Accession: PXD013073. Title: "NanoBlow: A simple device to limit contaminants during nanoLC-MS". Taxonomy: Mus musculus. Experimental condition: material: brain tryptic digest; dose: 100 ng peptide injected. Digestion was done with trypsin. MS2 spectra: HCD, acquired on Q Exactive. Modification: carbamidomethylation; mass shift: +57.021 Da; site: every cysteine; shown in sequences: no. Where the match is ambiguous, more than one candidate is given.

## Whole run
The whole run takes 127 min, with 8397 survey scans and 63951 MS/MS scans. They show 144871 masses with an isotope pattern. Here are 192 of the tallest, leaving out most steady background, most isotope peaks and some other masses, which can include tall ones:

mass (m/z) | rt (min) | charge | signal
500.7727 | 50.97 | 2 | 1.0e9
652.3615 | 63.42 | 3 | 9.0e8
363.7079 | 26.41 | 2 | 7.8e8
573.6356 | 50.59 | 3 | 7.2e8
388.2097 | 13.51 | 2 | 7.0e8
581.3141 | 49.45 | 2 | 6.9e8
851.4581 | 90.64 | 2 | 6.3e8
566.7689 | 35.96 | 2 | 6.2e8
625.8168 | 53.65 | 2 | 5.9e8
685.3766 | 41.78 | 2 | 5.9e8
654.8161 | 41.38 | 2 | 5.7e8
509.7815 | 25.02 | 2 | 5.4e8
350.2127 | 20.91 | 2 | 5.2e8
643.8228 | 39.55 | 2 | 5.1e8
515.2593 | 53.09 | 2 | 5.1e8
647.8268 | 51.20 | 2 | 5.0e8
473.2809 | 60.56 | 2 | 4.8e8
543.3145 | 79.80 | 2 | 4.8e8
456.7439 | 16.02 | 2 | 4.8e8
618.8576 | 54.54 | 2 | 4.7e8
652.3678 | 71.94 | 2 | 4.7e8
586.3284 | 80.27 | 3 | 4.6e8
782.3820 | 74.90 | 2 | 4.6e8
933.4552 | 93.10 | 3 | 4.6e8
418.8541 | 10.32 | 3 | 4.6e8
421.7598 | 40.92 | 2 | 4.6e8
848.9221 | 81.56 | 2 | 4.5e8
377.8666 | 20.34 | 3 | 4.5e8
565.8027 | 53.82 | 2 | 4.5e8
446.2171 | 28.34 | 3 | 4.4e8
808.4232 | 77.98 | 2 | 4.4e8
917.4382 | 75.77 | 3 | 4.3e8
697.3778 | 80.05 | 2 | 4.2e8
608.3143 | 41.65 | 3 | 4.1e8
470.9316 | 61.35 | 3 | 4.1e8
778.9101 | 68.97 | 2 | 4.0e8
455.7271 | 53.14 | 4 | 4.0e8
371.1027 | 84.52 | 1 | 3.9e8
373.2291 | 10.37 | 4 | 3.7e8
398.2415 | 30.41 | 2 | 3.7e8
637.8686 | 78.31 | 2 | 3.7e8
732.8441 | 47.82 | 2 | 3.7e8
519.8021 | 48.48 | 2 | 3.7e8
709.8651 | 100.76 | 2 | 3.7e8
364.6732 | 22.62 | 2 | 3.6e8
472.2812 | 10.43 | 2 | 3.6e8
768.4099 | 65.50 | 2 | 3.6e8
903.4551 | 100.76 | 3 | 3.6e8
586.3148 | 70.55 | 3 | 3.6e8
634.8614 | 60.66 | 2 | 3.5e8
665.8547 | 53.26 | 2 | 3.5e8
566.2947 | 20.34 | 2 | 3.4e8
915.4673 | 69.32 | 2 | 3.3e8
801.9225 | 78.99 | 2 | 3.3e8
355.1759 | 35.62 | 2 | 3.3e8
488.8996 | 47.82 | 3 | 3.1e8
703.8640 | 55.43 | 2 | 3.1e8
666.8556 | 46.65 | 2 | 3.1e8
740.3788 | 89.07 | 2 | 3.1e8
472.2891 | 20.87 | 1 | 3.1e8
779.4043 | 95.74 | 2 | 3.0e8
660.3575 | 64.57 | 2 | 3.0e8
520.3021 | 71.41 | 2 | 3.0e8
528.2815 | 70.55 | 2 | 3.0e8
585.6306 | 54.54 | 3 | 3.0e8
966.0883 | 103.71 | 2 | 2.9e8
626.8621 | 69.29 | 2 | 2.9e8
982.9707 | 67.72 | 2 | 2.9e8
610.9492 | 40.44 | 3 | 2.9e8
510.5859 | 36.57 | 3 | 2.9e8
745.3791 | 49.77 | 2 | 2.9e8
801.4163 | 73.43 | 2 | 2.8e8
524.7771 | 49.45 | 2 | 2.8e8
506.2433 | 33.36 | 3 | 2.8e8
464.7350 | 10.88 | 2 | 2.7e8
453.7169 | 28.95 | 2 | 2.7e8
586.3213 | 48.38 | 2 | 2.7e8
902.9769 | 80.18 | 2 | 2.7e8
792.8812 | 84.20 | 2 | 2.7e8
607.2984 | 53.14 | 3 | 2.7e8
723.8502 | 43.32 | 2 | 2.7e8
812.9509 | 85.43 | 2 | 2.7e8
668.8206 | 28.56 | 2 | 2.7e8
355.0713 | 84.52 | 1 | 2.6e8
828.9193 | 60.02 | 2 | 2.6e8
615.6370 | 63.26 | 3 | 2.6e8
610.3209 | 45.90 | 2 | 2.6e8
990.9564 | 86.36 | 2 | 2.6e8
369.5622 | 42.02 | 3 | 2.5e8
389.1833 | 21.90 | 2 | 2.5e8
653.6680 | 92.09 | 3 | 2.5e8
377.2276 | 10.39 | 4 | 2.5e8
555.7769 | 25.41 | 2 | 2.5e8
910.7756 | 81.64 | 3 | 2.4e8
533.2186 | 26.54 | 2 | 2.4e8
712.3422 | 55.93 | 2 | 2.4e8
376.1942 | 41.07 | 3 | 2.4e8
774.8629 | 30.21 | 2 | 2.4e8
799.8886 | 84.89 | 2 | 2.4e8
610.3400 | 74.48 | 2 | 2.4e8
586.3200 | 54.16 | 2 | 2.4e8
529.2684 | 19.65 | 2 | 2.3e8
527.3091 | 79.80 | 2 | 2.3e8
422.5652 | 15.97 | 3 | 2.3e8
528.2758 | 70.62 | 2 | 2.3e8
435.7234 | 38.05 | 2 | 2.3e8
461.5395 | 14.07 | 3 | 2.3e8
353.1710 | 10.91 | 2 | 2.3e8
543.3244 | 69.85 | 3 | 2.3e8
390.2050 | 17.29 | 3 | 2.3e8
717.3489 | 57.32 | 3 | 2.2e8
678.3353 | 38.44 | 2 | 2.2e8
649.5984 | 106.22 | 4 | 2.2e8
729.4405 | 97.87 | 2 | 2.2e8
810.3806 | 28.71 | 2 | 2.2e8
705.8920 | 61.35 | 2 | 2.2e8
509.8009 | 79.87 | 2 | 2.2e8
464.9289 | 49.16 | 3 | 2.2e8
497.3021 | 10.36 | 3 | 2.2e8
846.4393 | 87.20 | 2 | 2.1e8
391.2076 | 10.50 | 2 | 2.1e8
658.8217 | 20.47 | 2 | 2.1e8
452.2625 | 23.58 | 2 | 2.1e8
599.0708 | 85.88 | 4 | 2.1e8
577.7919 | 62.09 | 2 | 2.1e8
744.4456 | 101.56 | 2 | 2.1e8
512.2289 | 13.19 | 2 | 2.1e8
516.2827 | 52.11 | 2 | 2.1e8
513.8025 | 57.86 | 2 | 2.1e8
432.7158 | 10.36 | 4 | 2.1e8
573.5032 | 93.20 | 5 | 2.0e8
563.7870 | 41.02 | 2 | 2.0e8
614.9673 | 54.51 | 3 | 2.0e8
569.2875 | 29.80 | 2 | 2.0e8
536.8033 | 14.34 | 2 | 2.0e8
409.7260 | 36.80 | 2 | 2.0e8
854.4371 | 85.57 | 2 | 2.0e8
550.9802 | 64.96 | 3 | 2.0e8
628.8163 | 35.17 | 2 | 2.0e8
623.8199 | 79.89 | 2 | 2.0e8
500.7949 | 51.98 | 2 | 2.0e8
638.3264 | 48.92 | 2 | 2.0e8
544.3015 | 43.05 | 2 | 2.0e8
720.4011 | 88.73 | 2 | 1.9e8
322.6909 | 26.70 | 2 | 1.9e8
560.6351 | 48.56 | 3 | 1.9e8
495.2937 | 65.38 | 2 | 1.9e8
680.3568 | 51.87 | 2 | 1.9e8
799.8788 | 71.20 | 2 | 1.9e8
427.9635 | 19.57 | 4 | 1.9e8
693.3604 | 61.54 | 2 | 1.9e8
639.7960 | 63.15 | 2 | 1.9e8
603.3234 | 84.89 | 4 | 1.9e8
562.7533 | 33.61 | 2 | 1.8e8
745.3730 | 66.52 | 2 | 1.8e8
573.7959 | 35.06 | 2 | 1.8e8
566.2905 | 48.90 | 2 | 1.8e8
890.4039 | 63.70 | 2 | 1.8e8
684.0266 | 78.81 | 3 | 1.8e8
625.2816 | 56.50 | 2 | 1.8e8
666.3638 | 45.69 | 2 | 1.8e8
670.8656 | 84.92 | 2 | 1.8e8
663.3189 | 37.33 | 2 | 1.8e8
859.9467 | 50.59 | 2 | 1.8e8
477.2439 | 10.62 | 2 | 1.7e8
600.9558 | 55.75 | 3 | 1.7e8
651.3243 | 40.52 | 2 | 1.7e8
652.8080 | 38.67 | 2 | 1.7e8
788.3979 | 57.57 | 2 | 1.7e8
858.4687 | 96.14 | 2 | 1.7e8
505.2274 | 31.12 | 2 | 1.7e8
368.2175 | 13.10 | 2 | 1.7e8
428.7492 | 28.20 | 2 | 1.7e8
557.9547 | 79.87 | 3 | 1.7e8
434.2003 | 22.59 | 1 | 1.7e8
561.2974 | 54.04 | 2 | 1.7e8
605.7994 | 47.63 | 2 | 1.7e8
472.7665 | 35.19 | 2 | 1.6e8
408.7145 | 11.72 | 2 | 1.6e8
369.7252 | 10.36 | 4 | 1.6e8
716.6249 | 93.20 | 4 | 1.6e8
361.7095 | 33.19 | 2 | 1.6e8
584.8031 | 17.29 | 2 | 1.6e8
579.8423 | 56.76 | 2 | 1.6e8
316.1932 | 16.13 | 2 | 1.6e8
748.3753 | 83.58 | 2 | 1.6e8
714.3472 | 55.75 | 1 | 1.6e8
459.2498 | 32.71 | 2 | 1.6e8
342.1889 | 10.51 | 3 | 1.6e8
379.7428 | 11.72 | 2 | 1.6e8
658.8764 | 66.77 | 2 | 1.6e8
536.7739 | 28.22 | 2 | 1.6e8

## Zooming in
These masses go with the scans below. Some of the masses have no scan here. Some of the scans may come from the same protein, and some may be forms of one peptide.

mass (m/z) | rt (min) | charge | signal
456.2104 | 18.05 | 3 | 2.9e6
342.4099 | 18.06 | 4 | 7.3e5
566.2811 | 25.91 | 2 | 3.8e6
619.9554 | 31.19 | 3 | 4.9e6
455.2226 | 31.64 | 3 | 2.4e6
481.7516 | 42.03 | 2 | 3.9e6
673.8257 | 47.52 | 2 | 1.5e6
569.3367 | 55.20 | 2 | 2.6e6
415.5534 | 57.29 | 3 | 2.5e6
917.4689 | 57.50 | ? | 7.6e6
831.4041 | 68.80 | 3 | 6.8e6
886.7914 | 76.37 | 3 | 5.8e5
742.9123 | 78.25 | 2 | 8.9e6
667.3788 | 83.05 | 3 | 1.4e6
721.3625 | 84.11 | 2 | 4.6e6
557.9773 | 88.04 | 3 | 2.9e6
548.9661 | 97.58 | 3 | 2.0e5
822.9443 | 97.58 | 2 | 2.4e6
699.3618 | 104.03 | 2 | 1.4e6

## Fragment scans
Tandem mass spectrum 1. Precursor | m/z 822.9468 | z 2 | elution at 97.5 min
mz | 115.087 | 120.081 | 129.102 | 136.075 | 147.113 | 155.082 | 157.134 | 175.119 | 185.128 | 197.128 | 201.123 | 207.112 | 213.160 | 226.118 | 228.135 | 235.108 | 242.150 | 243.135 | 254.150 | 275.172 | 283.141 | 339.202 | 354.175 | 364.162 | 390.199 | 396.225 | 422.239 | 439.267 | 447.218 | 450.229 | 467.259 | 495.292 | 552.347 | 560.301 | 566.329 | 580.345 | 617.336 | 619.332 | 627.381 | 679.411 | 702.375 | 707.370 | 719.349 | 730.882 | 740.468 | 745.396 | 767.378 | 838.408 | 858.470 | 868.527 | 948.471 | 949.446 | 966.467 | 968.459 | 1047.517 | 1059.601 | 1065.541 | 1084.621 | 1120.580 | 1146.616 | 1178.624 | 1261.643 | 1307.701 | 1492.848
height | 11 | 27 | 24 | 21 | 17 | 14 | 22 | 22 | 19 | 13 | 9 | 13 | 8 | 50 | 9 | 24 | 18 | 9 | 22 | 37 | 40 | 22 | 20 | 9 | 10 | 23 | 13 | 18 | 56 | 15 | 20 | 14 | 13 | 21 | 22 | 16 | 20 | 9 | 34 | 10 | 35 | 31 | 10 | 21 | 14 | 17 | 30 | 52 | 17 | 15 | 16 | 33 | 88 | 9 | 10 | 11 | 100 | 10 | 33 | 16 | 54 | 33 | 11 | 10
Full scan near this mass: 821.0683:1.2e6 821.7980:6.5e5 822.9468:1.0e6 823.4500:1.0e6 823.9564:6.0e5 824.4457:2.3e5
Proposed peptide: LAGPQLVQMFIGDGAK, 0.99
Identified fragments:
y10: 1065.541
y9: 966.467
y5: 447.218
y11: 1178.624
y8: 838.408
PQ internal: 226.118
GPQ internal: 283.141
y3: 275.172
y13^2: 702.375
y9-NH3: 949.446
y7: 707.370
F immonium: 120.081
y1-H2O: 129.102
GPQL internal: 396.225
PQLVQ internal: 566.329
a2: 157.134
b4: 339.202
y14^2: 730.882
y6: 560.301
b5: 467.259
AGPQ internal: 354.175
b2: 185.128
a5: 439.267
b3: 242.150
y1: 147.113
y9-H2O: 948.471
b6: 580.345
b5-NH3: 450.229
GP internal: 155.082
a6: 552.347
y4: 390.199
b7: 679.411
y10-H2O: 1047.517
y2-NH3: 201.123
VQ internal: 228.135
LV internal: 213.160

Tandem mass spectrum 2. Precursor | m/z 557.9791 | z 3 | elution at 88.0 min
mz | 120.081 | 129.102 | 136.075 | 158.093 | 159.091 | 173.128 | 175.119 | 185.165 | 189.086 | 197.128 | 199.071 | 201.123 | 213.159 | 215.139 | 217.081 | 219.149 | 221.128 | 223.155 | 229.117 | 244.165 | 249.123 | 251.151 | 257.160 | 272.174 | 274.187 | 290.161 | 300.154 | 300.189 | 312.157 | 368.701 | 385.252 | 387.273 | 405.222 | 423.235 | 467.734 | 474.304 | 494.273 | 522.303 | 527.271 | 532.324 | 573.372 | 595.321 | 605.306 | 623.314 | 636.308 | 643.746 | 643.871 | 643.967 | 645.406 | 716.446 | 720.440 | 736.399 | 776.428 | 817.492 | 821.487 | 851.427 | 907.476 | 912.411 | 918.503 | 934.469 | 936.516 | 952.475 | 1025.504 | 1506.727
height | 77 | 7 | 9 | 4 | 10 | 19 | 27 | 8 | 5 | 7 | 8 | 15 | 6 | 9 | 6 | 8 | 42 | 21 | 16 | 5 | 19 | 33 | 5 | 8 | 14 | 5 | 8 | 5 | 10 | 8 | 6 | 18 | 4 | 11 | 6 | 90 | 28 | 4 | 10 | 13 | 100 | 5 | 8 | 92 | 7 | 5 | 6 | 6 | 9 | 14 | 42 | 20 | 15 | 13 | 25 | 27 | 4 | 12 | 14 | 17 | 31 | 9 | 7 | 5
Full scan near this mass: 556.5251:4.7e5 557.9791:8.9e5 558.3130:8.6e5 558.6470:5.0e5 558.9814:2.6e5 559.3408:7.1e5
Proposed peptide: HITAAEIDTFVSLVR, 0.99
Identified fragments:
y5: 573.372
b6: 623.314
y4: 474.304
F immonium: 120.081
y6: 720.440
TF-CO internal: 221.128
b2: 251.151
y8: 936.516
b5: 494.273
y1: 175.119
b8: 851.427
y7: 821.487
a2: 223.155
b7: 736.399
TF internal: 249.123
SL-CO internal: 173.128
y3: 387.273
b9-H2O: 934.469
ID internal: 229.117
SL internal: 201.123
y2: 274.187
y8-H2O: 918.503
b4: 423.235
b6^2: 312.157
b9: 952.475
IT internal: 215.139
LV-CO internal: 185.165
b6-H2O: 605.306
DT-H2O internal: 199.071
b7^2: 368.701
IT-H2O internal: 197.128
LV internal: 213.159
b9-H2O^2: 467.734
DT internal: 217.081
DT-CO internal: 189.086
y2-NH3: 257.160
a6: 595.321
VSL internal: 300.189
b4-H2O: 405.222
y1-NH3: 158.093

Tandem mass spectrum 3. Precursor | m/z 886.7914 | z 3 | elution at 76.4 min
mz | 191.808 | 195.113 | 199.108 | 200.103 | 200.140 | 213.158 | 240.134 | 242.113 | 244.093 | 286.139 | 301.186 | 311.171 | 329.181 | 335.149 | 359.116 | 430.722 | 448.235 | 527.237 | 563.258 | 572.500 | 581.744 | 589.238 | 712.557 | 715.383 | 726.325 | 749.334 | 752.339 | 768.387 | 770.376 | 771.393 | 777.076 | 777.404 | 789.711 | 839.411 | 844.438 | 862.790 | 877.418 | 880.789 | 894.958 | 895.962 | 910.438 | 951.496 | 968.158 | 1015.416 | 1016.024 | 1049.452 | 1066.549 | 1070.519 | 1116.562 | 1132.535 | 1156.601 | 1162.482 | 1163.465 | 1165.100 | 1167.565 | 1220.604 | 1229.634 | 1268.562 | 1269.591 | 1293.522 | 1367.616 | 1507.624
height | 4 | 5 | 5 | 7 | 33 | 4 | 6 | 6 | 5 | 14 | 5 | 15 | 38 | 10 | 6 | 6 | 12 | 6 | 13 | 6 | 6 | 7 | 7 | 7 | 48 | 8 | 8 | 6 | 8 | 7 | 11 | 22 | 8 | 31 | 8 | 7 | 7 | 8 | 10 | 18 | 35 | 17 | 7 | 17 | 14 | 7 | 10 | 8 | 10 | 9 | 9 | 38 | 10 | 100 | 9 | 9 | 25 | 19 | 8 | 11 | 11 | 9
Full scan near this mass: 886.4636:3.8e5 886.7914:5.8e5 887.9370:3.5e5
Proposed peptide: AKEPTTQITEEVRDQLLEASAATR selected as M+1, 0.85 / something else, 0.15
Identified fragments:
y21^2: 1165.100
b3: 329.181
b2: 200.140
y22^2: 1229.634
y17^2: 951.496
b3-H2O: 311.171
y16^2: 894.958
y20^2: 1116.562
y11-H2O: 1156.601
y22-H2O^2: 1220.604
y15^2: 844.438
p-NH3^3: 880.789
y14-NH3^2: 771.393
y13^2: 715.383
a3: 301.186

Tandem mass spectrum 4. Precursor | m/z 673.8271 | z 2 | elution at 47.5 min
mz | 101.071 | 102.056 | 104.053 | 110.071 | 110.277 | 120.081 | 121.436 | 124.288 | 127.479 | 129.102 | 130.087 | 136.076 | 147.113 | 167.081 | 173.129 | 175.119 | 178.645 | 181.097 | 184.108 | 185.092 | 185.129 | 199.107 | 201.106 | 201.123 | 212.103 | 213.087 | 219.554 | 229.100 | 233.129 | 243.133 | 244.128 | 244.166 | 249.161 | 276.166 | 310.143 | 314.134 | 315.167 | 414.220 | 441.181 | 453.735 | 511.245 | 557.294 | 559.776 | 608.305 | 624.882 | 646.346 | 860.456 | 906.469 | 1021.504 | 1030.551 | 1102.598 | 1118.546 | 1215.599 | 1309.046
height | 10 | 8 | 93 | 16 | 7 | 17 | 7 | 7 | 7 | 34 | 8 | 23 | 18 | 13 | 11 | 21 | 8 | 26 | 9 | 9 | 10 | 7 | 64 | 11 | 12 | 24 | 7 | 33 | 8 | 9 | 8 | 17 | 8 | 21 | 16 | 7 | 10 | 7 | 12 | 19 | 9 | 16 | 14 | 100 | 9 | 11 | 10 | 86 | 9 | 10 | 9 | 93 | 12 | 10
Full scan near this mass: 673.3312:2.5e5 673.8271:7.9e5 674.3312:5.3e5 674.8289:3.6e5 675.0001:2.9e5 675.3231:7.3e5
Proposed peptide: MPPDPYLQETR, 0.99
Identified fragments:
y10^2: 608.305
y9: 1118.546
M immonium: 104.053
y7: 906.469
a2: 201.106
b2: 229.100
PD internal: 213.087
Y immonium: 136.076
y1: 175.119
y2: 276.166
y7^2: 453.735
y9^2: 559.776
y10: 1215.599
b4: 441.181
y5: 646.346
Q immonium: 101.071
y5-NH3^2: 315.167
y8: 1021.504
y8^2: 511.245
PD-CO internal: 185.092
E immonium: 102.056

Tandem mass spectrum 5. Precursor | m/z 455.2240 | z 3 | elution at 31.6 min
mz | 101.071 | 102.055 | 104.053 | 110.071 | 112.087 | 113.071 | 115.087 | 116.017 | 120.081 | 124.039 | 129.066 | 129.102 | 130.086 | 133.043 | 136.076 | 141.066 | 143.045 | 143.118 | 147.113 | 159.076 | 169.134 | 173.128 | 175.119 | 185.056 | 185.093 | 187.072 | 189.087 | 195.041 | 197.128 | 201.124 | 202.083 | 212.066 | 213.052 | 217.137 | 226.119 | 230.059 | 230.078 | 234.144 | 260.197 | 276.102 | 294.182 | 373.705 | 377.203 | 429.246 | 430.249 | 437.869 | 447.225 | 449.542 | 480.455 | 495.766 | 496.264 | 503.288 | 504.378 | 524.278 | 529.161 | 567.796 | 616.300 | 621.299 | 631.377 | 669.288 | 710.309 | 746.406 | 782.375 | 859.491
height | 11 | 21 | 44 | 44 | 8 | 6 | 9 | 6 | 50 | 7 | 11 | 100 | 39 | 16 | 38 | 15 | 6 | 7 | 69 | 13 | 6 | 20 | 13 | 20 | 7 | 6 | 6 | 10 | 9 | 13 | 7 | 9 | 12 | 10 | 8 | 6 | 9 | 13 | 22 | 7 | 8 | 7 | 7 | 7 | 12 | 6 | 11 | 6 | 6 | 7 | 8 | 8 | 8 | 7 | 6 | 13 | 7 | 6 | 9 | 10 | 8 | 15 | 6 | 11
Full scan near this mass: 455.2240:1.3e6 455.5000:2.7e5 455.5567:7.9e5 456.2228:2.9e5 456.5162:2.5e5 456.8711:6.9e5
Proposed peptide: DNSGMIDKNELK, 0.99
Identified fragments:
y1-H2O: 129.102
y1: 147.113
M immonium: 104.053
y1-NH3: 130.086
y2: 260.197
E immonium: 102.055
y6: 746.406
y10^2: 567.796
y7^2: 430.249
b2-NH3: 213.052
y7: 859.491
b2-H2O: 212.066
y5: 631.377
b2: 230.078
y4: 503.288
a2: 202.083
SGM internal: 276.102
y9^2: 524.278
y11-NH3^2: 616.300
y6^2: 373.705
y8^2: 495.766
p-NH3^3: 449.542

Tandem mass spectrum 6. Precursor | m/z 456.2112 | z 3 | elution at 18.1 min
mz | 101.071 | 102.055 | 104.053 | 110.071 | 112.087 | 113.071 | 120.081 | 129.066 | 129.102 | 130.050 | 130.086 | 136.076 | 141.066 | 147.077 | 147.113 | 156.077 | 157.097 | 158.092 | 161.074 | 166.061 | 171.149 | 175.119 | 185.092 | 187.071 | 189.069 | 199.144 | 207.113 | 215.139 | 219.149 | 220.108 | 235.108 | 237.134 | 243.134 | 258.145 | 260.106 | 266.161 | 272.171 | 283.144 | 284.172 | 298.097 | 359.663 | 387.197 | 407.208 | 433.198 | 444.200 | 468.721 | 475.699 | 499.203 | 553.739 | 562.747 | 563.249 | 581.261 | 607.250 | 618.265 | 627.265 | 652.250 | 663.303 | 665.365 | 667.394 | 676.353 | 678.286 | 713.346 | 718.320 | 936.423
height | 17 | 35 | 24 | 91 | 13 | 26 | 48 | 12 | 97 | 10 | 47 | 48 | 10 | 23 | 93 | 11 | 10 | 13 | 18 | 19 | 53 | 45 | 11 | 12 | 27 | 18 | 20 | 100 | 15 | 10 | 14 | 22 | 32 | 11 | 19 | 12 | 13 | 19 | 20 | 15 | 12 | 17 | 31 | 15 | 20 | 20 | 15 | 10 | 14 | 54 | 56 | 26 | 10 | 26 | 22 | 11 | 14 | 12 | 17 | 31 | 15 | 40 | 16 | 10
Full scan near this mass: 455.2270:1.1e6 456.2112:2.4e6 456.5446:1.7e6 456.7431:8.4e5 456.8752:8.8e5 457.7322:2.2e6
Proposed peptide: LEGMAFHHCHK, 0.99
Identified fragments:
a2: 215.139
y1-H2O: 129.102
y1: 147.113
H immonium: 110.071
y4-H2O: 563.249
y9^2: 562.747
F immonium: 120.081
y1-NH3: 130.086
E immonium: 102.055
b2: 243.134
GM internal: 189.069
y4: 581.261
y10-H2O^2: 618.265
M immonium: 104.053
y10^2: 627.265
y7^2: 468.721
y2: 284.172
y3: 444.200
GMA internal: 260.106
GM-CO internal: 161.074
y5: 718.320
HC internal: 298.097
y6^2: 433.198
y2-H2O: 266.161
EG internal: 187.071
y5^2: 359.663
y7: 936.423

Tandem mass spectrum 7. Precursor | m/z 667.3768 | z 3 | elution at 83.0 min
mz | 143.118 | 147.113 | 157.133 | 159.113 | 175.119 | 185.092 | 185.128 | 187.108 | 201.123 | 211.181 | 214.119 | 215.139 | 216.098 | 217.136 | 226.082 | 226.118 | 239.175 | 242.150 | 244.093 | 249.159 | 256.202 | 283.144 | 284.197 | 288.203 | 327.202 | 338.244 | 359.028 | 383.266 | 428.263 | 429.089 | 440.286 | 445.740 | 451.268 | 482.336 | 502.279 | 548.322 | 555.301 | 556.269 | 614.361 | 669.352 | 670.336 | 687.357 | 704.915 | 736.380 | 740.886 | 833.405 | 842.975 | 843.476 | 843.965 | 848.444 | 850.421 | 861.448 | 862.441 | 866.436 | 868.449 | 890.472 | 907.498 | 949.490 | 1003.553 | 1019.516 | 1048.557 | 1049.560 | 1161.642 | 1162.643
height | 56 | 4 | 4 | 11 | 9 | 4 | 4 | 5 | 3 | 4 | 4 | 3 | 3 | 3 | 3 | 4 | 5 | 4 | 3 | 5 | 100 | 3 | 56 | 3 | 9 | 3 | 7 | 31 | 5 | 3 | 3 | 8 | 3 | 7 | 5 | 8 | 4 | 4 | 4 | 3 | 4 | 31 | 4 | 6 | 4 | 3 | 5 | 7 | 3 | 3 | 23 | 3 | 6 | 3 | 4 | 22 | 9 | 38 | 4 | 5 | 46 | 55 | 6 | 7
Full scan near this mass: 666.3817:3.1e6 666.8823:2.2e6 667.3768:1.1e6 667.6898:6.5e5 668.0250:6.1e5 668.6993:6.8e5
Proposed peptide: SVEFEPVRDTLLSVPGVR, 0.90
Identified fragments:
a2: 159.113
y1: 175.119
y16^2: 907.498
y15^2+i: 843.476
y15^2: 842.975
y4: 428.263
b2: 187.108
y6: 614.361
y13^2: 704.915

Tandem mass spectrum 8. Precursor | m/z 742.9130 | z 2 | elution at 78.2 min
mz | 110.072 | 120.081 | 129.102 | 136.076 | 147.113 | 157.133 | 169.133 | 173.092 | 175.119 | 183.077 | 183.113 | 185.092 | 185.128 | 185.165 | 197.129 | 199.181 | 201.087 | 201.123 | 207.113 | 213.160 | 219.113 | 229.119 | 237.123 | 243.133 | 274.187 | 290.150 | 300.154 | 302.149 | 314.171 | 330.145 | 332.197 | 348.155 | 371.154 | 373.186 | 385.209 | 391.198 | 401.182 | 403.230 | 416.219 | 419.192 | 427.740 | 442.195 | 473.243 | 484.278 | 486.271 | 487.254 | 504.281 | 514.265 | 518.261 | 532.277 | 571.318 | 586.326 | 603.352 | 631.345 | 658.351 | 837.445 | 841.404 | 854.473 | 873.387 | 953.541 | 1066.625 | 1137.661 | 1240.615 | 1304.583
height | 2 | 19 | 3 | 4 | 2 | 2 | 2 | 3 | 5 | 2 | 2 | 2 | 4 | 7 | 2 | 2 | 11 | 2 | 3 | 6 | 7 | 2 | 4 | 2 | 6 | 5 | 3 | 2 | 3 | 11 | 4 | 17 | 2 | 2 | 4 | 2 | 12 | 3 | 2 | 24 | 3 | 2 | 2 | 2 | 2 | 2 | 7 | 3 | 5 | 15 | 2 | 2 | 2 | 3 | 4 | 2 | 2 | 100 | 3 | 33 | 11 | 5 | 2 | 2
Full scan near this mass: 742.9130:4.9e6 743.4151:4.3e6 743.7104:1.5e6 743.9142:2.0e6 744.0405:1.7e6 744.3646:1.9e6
Proposed peptide: EAFAIVPVSPAEVR, 0.99
Identified fragments:
y8: 854.473
y9: 953.541
b4: 419.192
F immonium: 120.081
b3: 348.155
b5: 532.277
b4-H2O: 401.182
b3-H2O: 330.145
b2: 201.087
y10: 1066.625
IV-CO internal: 185.165
a5: 504.281
AF internal: 219.113
y2: 274.187
IV internal: 213.160
AFA internal: 290.150
y1: 175.119
y11: 1137.661
FAI internal: 332.197
AI internal: 185.128
y6: 658.351
b6: 631.345
b5-H2O: 514.265
a2: 173.092
y8^2: 427.740
AEV internal: 300.154
y3: 403.230
y5: 571.318
a4: 391.198
EV-CO internal: 201.123
VP internal: 197.129
AI-CO internal: 157.133
a6: 603.352
b2-H2O: 183.077
y8-NH3: 837.445
EV internal: 229.119
SP internal: 185.092
VP-CO internal: 169.133

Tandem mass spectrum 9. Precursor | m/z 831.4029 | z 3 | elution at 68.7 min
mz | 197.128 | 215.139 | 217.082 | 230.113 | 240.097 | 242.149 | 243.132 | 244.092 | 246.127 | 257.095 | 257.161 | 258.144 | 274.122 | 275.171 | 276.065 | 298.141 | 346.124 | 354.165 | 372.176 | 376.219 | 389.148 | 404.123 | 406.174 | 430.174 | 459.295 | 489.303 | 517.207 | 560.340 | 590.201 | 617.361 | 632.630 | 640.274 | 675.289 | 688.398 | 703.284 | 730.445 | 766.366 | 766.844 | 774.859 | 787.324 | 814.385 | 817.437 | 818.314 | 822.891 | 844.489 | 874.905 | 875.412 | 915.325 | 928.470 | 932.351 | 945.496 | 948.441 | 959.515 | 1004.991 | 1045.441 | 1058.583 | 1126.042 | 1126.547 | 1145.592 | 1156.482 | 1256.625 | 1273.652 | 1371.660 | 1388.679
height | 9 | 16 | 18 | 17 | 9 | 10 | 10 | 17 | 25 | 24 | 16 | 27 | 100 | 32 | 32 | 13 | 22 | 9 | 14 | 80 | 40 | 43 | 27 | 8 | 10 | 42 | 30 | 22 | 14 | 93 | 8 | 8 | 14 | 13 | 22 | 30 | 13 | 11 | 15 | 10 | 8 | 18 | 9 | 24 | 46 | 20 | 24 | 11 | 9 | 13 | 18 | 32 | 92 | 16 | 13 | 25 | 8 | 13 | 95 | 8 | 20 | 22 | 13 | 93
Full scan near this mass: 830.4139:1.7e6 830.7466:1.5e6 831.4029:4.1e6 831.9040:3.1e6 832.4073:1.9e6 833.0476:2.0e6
Proposed peptide: QEKMGTVWDEAEQDGIGEEVLK selected as M+1, 0.40 / something else, 0.60
Identified fragments:
y5: 617.361
y9: 959.515
y8: 844.489
a2: 230.113
y14^2: 766.366
b13^2: 766.844
b2-H2O: 240.097

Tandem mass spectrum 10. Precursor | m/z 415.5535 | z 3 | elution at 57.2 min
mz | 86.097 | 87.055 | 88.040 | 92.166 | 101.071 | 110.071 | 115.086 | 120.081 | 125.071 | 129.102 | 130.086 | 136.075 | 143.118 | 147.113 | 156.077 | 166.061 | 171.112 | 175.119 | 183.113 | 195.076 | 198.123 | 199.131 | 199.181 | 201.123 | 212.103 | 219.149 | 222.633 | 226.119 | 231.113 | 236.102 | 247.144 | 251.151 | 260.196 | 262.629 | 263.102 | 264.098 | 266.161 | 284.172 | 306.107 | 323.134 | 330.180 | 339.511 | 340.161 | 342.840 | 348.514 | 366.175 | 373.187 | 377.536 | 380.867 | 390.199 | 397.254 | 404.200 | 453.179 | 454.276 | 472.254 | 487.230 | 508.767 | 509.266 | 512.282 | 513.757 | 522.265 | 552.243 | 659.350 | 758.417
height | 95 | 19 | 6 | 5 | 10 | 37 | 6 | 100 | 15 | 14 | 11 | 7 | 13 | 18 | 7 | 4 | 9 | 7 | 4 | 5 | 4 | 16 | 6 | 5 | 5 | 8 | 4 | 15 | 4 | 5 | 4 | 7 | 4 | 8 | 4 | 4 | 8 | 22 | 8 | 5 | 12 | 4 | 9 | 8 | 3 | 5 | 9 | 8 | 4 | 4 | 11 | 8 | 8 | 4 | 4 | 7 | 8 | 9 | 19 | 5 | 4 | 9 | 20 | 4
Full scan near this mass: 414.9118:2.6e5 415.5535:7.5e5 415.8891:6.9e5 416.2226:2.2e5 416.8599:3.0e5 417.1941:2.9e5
Proposed peptide: NPQFVFDIHK, 0.99
Identified fragments:
F immonium: 120.081
L/I immonium: 86.097
H immonium: 110.071
y2: 284.172
y5: 659.350
y4: 512.282
a1: 87.055
y1: 147.113
y3^2: 199.131
PQ internal: 226.119
y1-H2O: 129.102
y5^2: 330.180
y3: 397.254
y1-NH3: 130.086
Q immonium: 101.071
y8-NH3^2+i: 509.266
PQF internal: 373.187
b3: 340.161
y2-H2O: 266.161
y8-NH3^2: 508.767
FV-CO internal: 219.149
y9^3: 377.536
b4: 487.230
IH internal: 251.151
D immonium: 88.040
DIH internal: 366.175
b3-NH3: 323.134
b2-NH3: 195.076
b2: 212.103
y6: 758.417
FD internal: 263.102
PQ-CO internal: 198.123
FV internal: 247.144
PQFV internal: 472.254

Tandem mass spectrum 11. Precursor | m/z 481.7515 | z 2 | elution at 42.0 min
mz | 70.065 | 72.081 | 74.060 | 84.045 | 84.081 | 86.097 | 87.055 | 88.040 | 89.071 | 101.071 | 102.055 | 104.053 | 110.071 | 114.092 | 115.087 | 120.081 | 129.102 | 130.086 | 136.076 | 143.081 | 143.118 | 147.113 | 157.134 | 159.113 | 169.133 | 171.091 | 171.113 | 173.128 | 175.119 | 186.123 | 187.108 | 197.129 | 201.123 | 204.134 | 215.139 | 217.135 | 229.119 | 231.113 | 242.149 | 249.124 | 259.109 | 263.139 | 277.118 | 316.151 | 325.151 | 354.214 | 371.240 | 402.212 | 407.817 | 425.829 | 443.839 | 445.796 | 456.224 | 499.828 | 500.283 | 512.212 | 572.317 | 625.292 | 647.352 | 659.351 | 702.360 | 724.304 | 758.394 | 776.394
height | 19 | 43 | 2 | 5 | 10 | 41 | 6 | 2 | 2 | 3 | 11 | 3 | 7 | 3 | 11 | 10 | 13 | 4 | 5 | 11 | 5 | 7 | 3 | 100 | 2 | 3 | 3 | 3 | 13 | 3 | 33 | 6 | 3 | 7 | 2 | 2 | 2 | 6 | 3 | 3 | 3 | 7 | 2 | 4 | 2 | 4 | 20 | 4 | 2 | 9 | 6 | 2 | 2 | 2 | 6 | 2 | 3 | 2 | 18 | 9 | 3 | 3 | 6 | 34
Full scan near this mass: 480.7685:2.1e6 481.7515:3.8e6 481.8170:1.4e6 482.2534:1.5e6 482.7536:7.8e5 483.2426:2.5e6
Proposed peptide: SVEFEPVR, 0.99
Identified fragments:
a2: 159.113
V immonium: 72.081
y6: 776.394
b2: 187.108
y3: 371.240
P immonium: 70.065
y5: 647.352
y1: 175.119
E immonium: 102.055
F immonium: 120.081
y4: 500.283
PV internal: 197.129
E-H2O immonium: 84.045
y3-NH3: 354.214
b3: 316.151
VE-CO internal: 201.123
EF-H2O internal: 259.109
EF-CO internal: 249.124
PV-CO internal: 169.133
VE internal: 229.119
EF internal: 277.118

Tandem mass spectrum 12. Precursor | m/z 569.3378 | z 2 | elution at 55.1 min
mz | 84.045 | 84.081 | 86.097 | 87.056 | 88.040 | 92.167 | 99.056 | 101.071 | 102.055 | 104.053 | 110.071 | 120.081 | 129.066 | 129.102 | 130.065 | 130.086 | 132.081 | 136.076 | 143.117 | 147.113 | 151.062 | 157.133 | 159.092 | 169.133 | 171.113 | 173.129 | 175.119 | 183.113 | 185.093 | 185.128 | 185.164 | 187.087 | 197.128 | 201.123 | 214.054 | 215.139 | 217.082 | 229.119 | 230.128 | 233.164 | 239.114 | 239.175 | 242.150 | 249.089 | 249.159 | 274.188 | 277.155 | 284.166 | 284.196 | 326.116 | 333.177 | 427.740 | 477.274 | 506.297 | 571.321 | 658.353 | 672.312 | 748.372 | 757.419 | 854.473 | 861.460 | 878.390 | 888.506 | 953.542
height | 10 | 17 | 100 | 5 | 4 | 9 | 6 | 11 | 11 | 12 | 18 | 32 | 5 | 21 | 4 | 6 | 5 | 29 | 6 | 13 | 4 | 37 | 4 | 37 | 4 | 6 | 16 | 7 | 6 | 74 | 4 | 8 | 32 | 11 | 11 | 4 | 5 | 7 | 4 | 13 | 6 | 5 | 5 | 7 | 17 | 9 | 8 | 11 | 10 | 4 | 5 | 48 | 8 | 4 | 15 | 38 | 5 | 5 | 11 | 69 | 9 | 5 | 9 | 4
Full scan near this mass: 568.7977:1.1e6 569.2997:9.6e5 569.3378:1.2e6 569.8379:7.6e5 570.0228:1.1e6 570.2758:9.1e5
Compared with scan 8, the neutral mass is about 347.15 Da lighter. Shared peaks include scan 8's y1, y2, y5, y6, y8, y8^2 and y9. Shifted by that mass: scan 8's b5 to 185.128 (b2 here), b6 to 284.196 (b3 here).
Proposed peptide: AIVPVSPAEVR, 0.99
Identified fragments:
L/I immonium: 86.097
b2: 185.128
y8: 854.473
y8^2: 427.740
y6: 658.353
a2: 157.133
VP-CO internal: 169.133
VP internal: 197.128
y1: 175.119
y5: 571.321
EV-CO internal: 201.123
y7: 757.419
E immonium: 102.055
b3: 284.196
E-H2O immonium: 84.045
y2: 274.188
y5-H2O^2: 277.155
y9^2: 477.274
EV internal: 229.119
SP internal: 185.093
y9: 953.542

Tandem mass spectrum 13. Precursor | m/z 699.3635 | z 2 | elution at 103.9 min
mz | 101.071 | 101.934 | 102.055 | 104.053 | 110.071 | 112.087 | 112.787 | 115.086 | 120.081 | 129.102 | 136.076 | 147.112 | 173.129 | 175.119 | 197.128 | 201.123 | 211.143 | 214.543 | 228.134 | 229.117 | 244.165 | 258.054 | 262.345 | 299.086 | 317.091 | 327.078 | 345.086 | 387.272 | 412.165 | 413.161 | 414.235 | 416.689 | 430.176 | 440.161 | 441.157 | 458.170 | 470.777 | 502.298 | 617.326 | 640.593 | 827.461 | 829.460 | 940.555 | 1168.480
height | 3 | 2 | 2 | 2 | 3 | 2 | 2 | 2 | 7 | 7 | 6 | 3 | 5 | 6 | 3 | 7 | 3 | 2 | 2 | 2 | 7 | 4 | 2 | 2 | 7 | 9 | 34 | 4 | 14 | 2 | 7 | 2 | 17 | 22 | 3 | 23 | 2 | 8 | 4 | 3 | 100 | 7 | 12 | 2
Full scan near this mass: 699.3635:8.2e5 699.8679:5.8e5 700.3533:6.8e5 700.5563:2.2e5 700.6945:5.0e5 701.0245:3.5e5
Proposed peptide: CN[Ammonia-loss]SLLPLDDIVR, 0.75 / something else, 0.25
Identified fragments:
y7: 827.461
b3: 345.086
b4: 458.170
b4-H2O: 440.161
a4: 430.176
y8: 940.555
b3-H2O: 327.078
y4: 502.298
a3: 317.091
y7^2: 414.235
SL internal: 201.123
y1: 175.119
SL-CO internal: 173.129
y5: 617.326
y3: 387.272
b2: 258.054
LP internal: 211.143
R-NH3 immonium: 112.087
y8^2: 470.777
LD internal: 229.117

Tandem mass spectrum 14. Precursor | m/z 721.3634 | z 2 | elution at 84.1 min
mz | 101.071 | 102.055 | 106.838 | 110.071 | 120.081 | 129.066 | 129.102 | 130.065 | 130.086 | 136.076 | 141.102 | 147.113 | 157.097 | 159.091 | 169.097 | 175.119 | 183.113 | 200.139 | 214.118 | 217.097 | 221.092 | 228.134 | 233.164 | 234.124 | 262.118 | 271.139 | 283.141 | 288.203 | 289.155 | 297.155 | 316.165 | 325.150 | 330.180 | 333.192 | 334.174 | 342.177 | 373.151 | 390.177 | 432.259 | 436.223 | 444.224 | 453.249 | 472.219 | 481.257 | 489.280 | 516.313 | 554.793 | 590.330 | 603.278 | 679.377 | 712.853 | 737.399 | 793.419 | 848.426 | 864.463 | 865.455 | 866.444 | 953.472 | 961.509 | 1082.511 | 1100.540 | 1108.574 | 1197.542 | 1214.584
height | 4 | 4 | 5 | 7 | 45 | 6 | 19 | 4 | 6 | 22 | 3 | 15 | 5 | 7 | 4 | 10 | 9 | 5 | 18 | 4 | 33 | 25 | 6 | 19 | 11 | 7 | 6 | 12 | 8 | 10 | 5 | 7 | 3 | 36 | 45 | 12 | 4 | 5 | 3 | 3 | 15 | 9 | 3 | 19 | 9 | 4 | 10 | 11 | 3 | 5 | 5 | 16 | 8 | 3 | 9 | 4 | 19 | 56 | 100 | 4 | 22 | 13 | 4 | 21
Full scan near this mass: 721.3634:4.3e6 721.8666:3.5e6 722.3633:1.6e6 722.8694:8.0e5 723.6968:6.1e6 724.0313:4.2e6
Proposed peptide: AGVNFSEFTGVWK, 0.99
Identified fragments:
y8: 953.472
F immonium: 120.081
y2: 333.192
b3: 228.134
y9: 1100.540
y10: 1214.584
NF-CO internal: 234.124
y7: 866.444
y1-H2O: 129.102
VN internal: 214.118
y6: 737.399
TGVW internal: 444.224
y1: 147.113
b4: 342.177
y5: 590.330
NF internal: 262.118
y4: 489.280
GVN internal: 271.139
W immonium: 159.091
b4-NH3: 325.150
b2: 129.066
y1-NH3: 130.086
y2-NH3: 316.165
GV internal: 157.097
a3: 200.139
E immonium: 102.055
a2: 101.071
y3: 432.259
b5-NH3: 472.219
y7-H2O: 848.426
Likely also present: YGLFPANYVELR, charge 2, m/z 721.38; its peaks: y1 175.119, b2 221.092, y2 288.203, b3 334.174, y4 516.313, y5 679.377, y6 793.419, y7 864.463, y8 961.509, y9 1108.574

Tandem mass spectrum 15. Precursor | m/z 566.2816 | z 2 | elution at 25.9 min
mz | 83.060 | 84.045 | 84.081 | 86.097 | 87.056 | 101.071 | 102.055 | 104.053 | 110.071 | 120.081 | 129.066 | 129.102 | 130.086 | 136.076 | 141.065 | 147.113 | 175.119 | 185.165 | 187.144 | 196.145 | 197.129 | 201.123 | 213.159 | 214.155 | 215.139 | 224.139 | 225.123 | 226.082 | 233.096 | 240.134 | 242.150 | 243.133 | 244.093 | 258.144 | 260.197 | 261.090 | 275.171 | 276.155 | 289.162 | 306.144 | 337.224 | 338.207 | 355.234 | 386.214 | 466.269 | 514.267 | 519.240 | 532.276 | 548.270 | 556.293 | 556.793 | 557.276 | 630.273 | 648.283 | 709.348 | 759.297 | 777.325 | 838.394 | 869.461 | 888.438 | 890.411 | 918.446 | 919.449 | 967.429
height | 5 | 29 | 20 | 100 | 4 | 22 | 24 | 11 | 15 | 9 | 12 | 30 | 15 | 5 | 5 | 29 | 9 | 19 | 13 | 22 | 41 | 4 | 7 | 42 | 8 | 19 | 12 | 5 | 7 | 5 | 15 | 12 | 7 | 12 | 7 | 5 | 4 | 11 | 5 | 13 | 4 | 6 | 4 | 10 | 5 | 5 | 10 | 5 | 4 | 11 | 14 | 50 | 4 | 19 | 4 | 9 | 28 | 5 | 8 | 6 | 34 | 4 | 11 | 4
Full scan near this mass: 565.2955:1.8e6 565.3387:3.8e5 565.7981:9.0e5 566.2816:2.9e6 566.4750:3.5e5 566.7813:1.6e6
Proposed peptide: QLLEENEEK, 0.99
Identified fragments:
L/I immonium: 86.097
p-H2O^2: 557.276
a2: 214.155
y7: 890.411
y1-H2O: 129.102
y1: 147.113
E-H2O immonium: 84.045
y6: 777.325
E immonium: 102.055
a1: 101.071
K-NH3 immonium: 84.081
b2-H2O: 224.139
y5: 648.283
b2: 242.150
y1-NH3: 130.086
y2-H2O: 258.144
b2-NH3: 225.123
LE internal: 243.133
y2: 276.155
y4: 519.240
LE-CO internal: 215.139
EN internal: 244.093
b3-NH3: 338.207
b4-H2O: 466.269
EN-H2O internal: 226.082
b7-H2O: 838.394
y5-H2O: 630.273
b8-H2O: 967.429
N immonium: 87.056
b3-H2O: 337.224
b6-H2O: 709.348
b3: 355.234

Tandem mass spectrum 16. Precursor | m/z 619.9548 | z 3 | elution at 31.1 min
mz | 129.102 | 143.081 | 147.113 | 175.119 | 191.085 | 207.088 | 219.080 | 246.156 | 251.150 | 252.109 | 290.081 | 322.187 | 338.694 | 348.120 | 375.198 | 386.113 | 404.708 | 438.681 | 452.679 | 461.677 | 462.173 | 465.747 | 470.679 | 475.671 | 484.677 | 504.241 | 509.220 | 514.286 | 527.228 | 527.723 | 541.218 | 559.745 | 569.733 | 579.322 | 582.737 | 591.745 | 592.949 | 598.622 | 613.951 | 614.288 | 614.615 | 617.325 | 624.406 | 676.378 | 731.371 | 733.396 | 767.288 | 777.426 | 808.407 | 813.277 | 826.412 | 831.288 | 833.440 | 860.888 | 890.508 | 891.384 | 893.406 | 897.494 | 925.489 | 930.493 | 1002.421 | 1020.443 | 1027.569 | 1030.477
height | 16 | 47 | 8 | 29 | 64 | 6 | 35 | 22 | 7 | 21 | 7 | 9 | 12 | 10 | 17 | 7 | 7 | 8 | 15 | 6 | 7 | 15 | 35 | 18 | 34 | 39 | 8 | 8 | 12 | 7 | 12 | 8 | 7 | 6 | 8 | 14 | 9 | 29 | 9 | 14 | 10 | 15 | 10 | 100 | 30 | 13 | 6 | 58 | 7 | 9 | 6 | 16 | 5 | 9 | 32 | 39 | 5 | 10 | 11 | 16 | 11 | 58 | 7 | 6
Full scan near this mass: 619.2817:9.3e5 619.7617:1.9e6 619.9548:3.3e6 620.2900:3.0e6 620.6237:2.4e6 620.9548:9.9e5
Proposed peptide: HNNCM[Oxidation]ASHLTPAVYAR, 0.99
Identified fragments:
y6: 676.378
y7: 777.426
b8^2: 484.677
y8: 890.508
y1: 175.119
p-CH4SO^3: 598.622
y2: 246.156
b2: 252.109
b8-H2O^2: 475.671
b7: 831.288
p-H2O^3+i: 614.288
b10^2: 591.745
b9^2: 541.218
y6^2: 338.694
b7-H2O: 813.277
p-H2O^3: 613.951
b10-H2O^2: 582.737
y9^2: 514.286
y9: 1027.569
b7-CH4SO: 767.288
y5: 579.322
Likely also present: SMECNLEEAR, charge 2, m/z 619.76; its peaks: b2 219.080, b3 348.120, y3 375.198, y4 504.241, y5 617.325, y6 731.371, y8 1020.443

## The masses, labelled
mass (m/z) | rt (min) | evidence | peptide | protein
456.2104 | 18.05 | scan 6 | LEGMAFHHCHK | Slc30a3
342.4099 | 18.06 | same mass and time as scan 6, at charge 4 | LEGMAFHHCHK | Slc30a3
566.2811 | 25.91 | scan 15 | QLLEENEEK | Itpr1
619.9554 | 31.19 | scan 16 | HNNCM[Oxidation]ASHLTPAVYAR | Ckmt1
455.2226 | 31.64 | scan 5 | DNSGMIDKNELK | Pdcd6
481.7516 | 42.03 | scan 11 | SVEFEPVR | Slc30a3
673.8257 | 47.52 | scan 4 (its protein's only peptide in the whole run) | MPPDPYLQETR | Prrt1 (rests on one peptide)
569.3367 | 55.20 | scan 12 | AIVPVSPAEVR | Itpr1
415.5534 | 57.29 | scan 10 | NPQFVFDIHK | Plxna4 (or a close relative)
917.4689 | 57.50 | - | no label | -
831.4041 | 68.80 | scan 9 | QEKMGTVWDEAEQDGIGEEVLK selected as M+1 (only a guess) | a variant or close relative of Psmc3, if the peptide is right
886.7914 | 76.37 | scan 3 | AKEPTTQITEEVRDQLLEASAATR selected as M+1 | Itpr1
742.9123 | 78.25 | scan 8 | EAFAIVPVSPAEVR | Itpr1
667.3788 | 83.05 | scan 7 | SVEFEPVRDTLLSVPGVR | Slc30a3
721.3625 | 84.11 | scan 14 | AGVNFSEFTGVWK | Pdcd6
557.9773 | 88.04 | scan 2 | HITAAEIDTFVSLVR | Itpr1
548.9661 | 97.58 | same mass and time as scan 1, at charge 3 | LAGPQLVQMFIGDGAK | Psmc3
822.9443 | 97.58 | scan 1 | LAGPQLVQMFIGDGAK | Psmc3
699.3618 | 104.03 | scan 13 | CN[Ammonia-loss]SLLPLDDIVR (uncertain) | Itpr1 (or a close relative), if the peptide is right

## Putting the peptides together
- Scans 2, 3, 8, 12 and 15: 5 peptides of Inositol 1,4,5-trisphosphate-gated calcium channel ITPR1 (Itpr1, P11881). These scans cover residues 428-441, 609-623, 1661-1669 and 1900-1923 of its 2749 residues. Scan 13 may belong here too.
- Scans 5 and 14: 2 peptides of Programmed cell death protein 6 (Pdcd6, P12815). These scans cover residues 78-90 and 105-116 of its 191 residues.
- Scans 6, 7 and 11: 3 peptides of Probable proton-coupled zinc antiporter SLC30A3 (Slc30a3, P97441). These scans cover residues 47-57 and 299-316 of its 388 residues.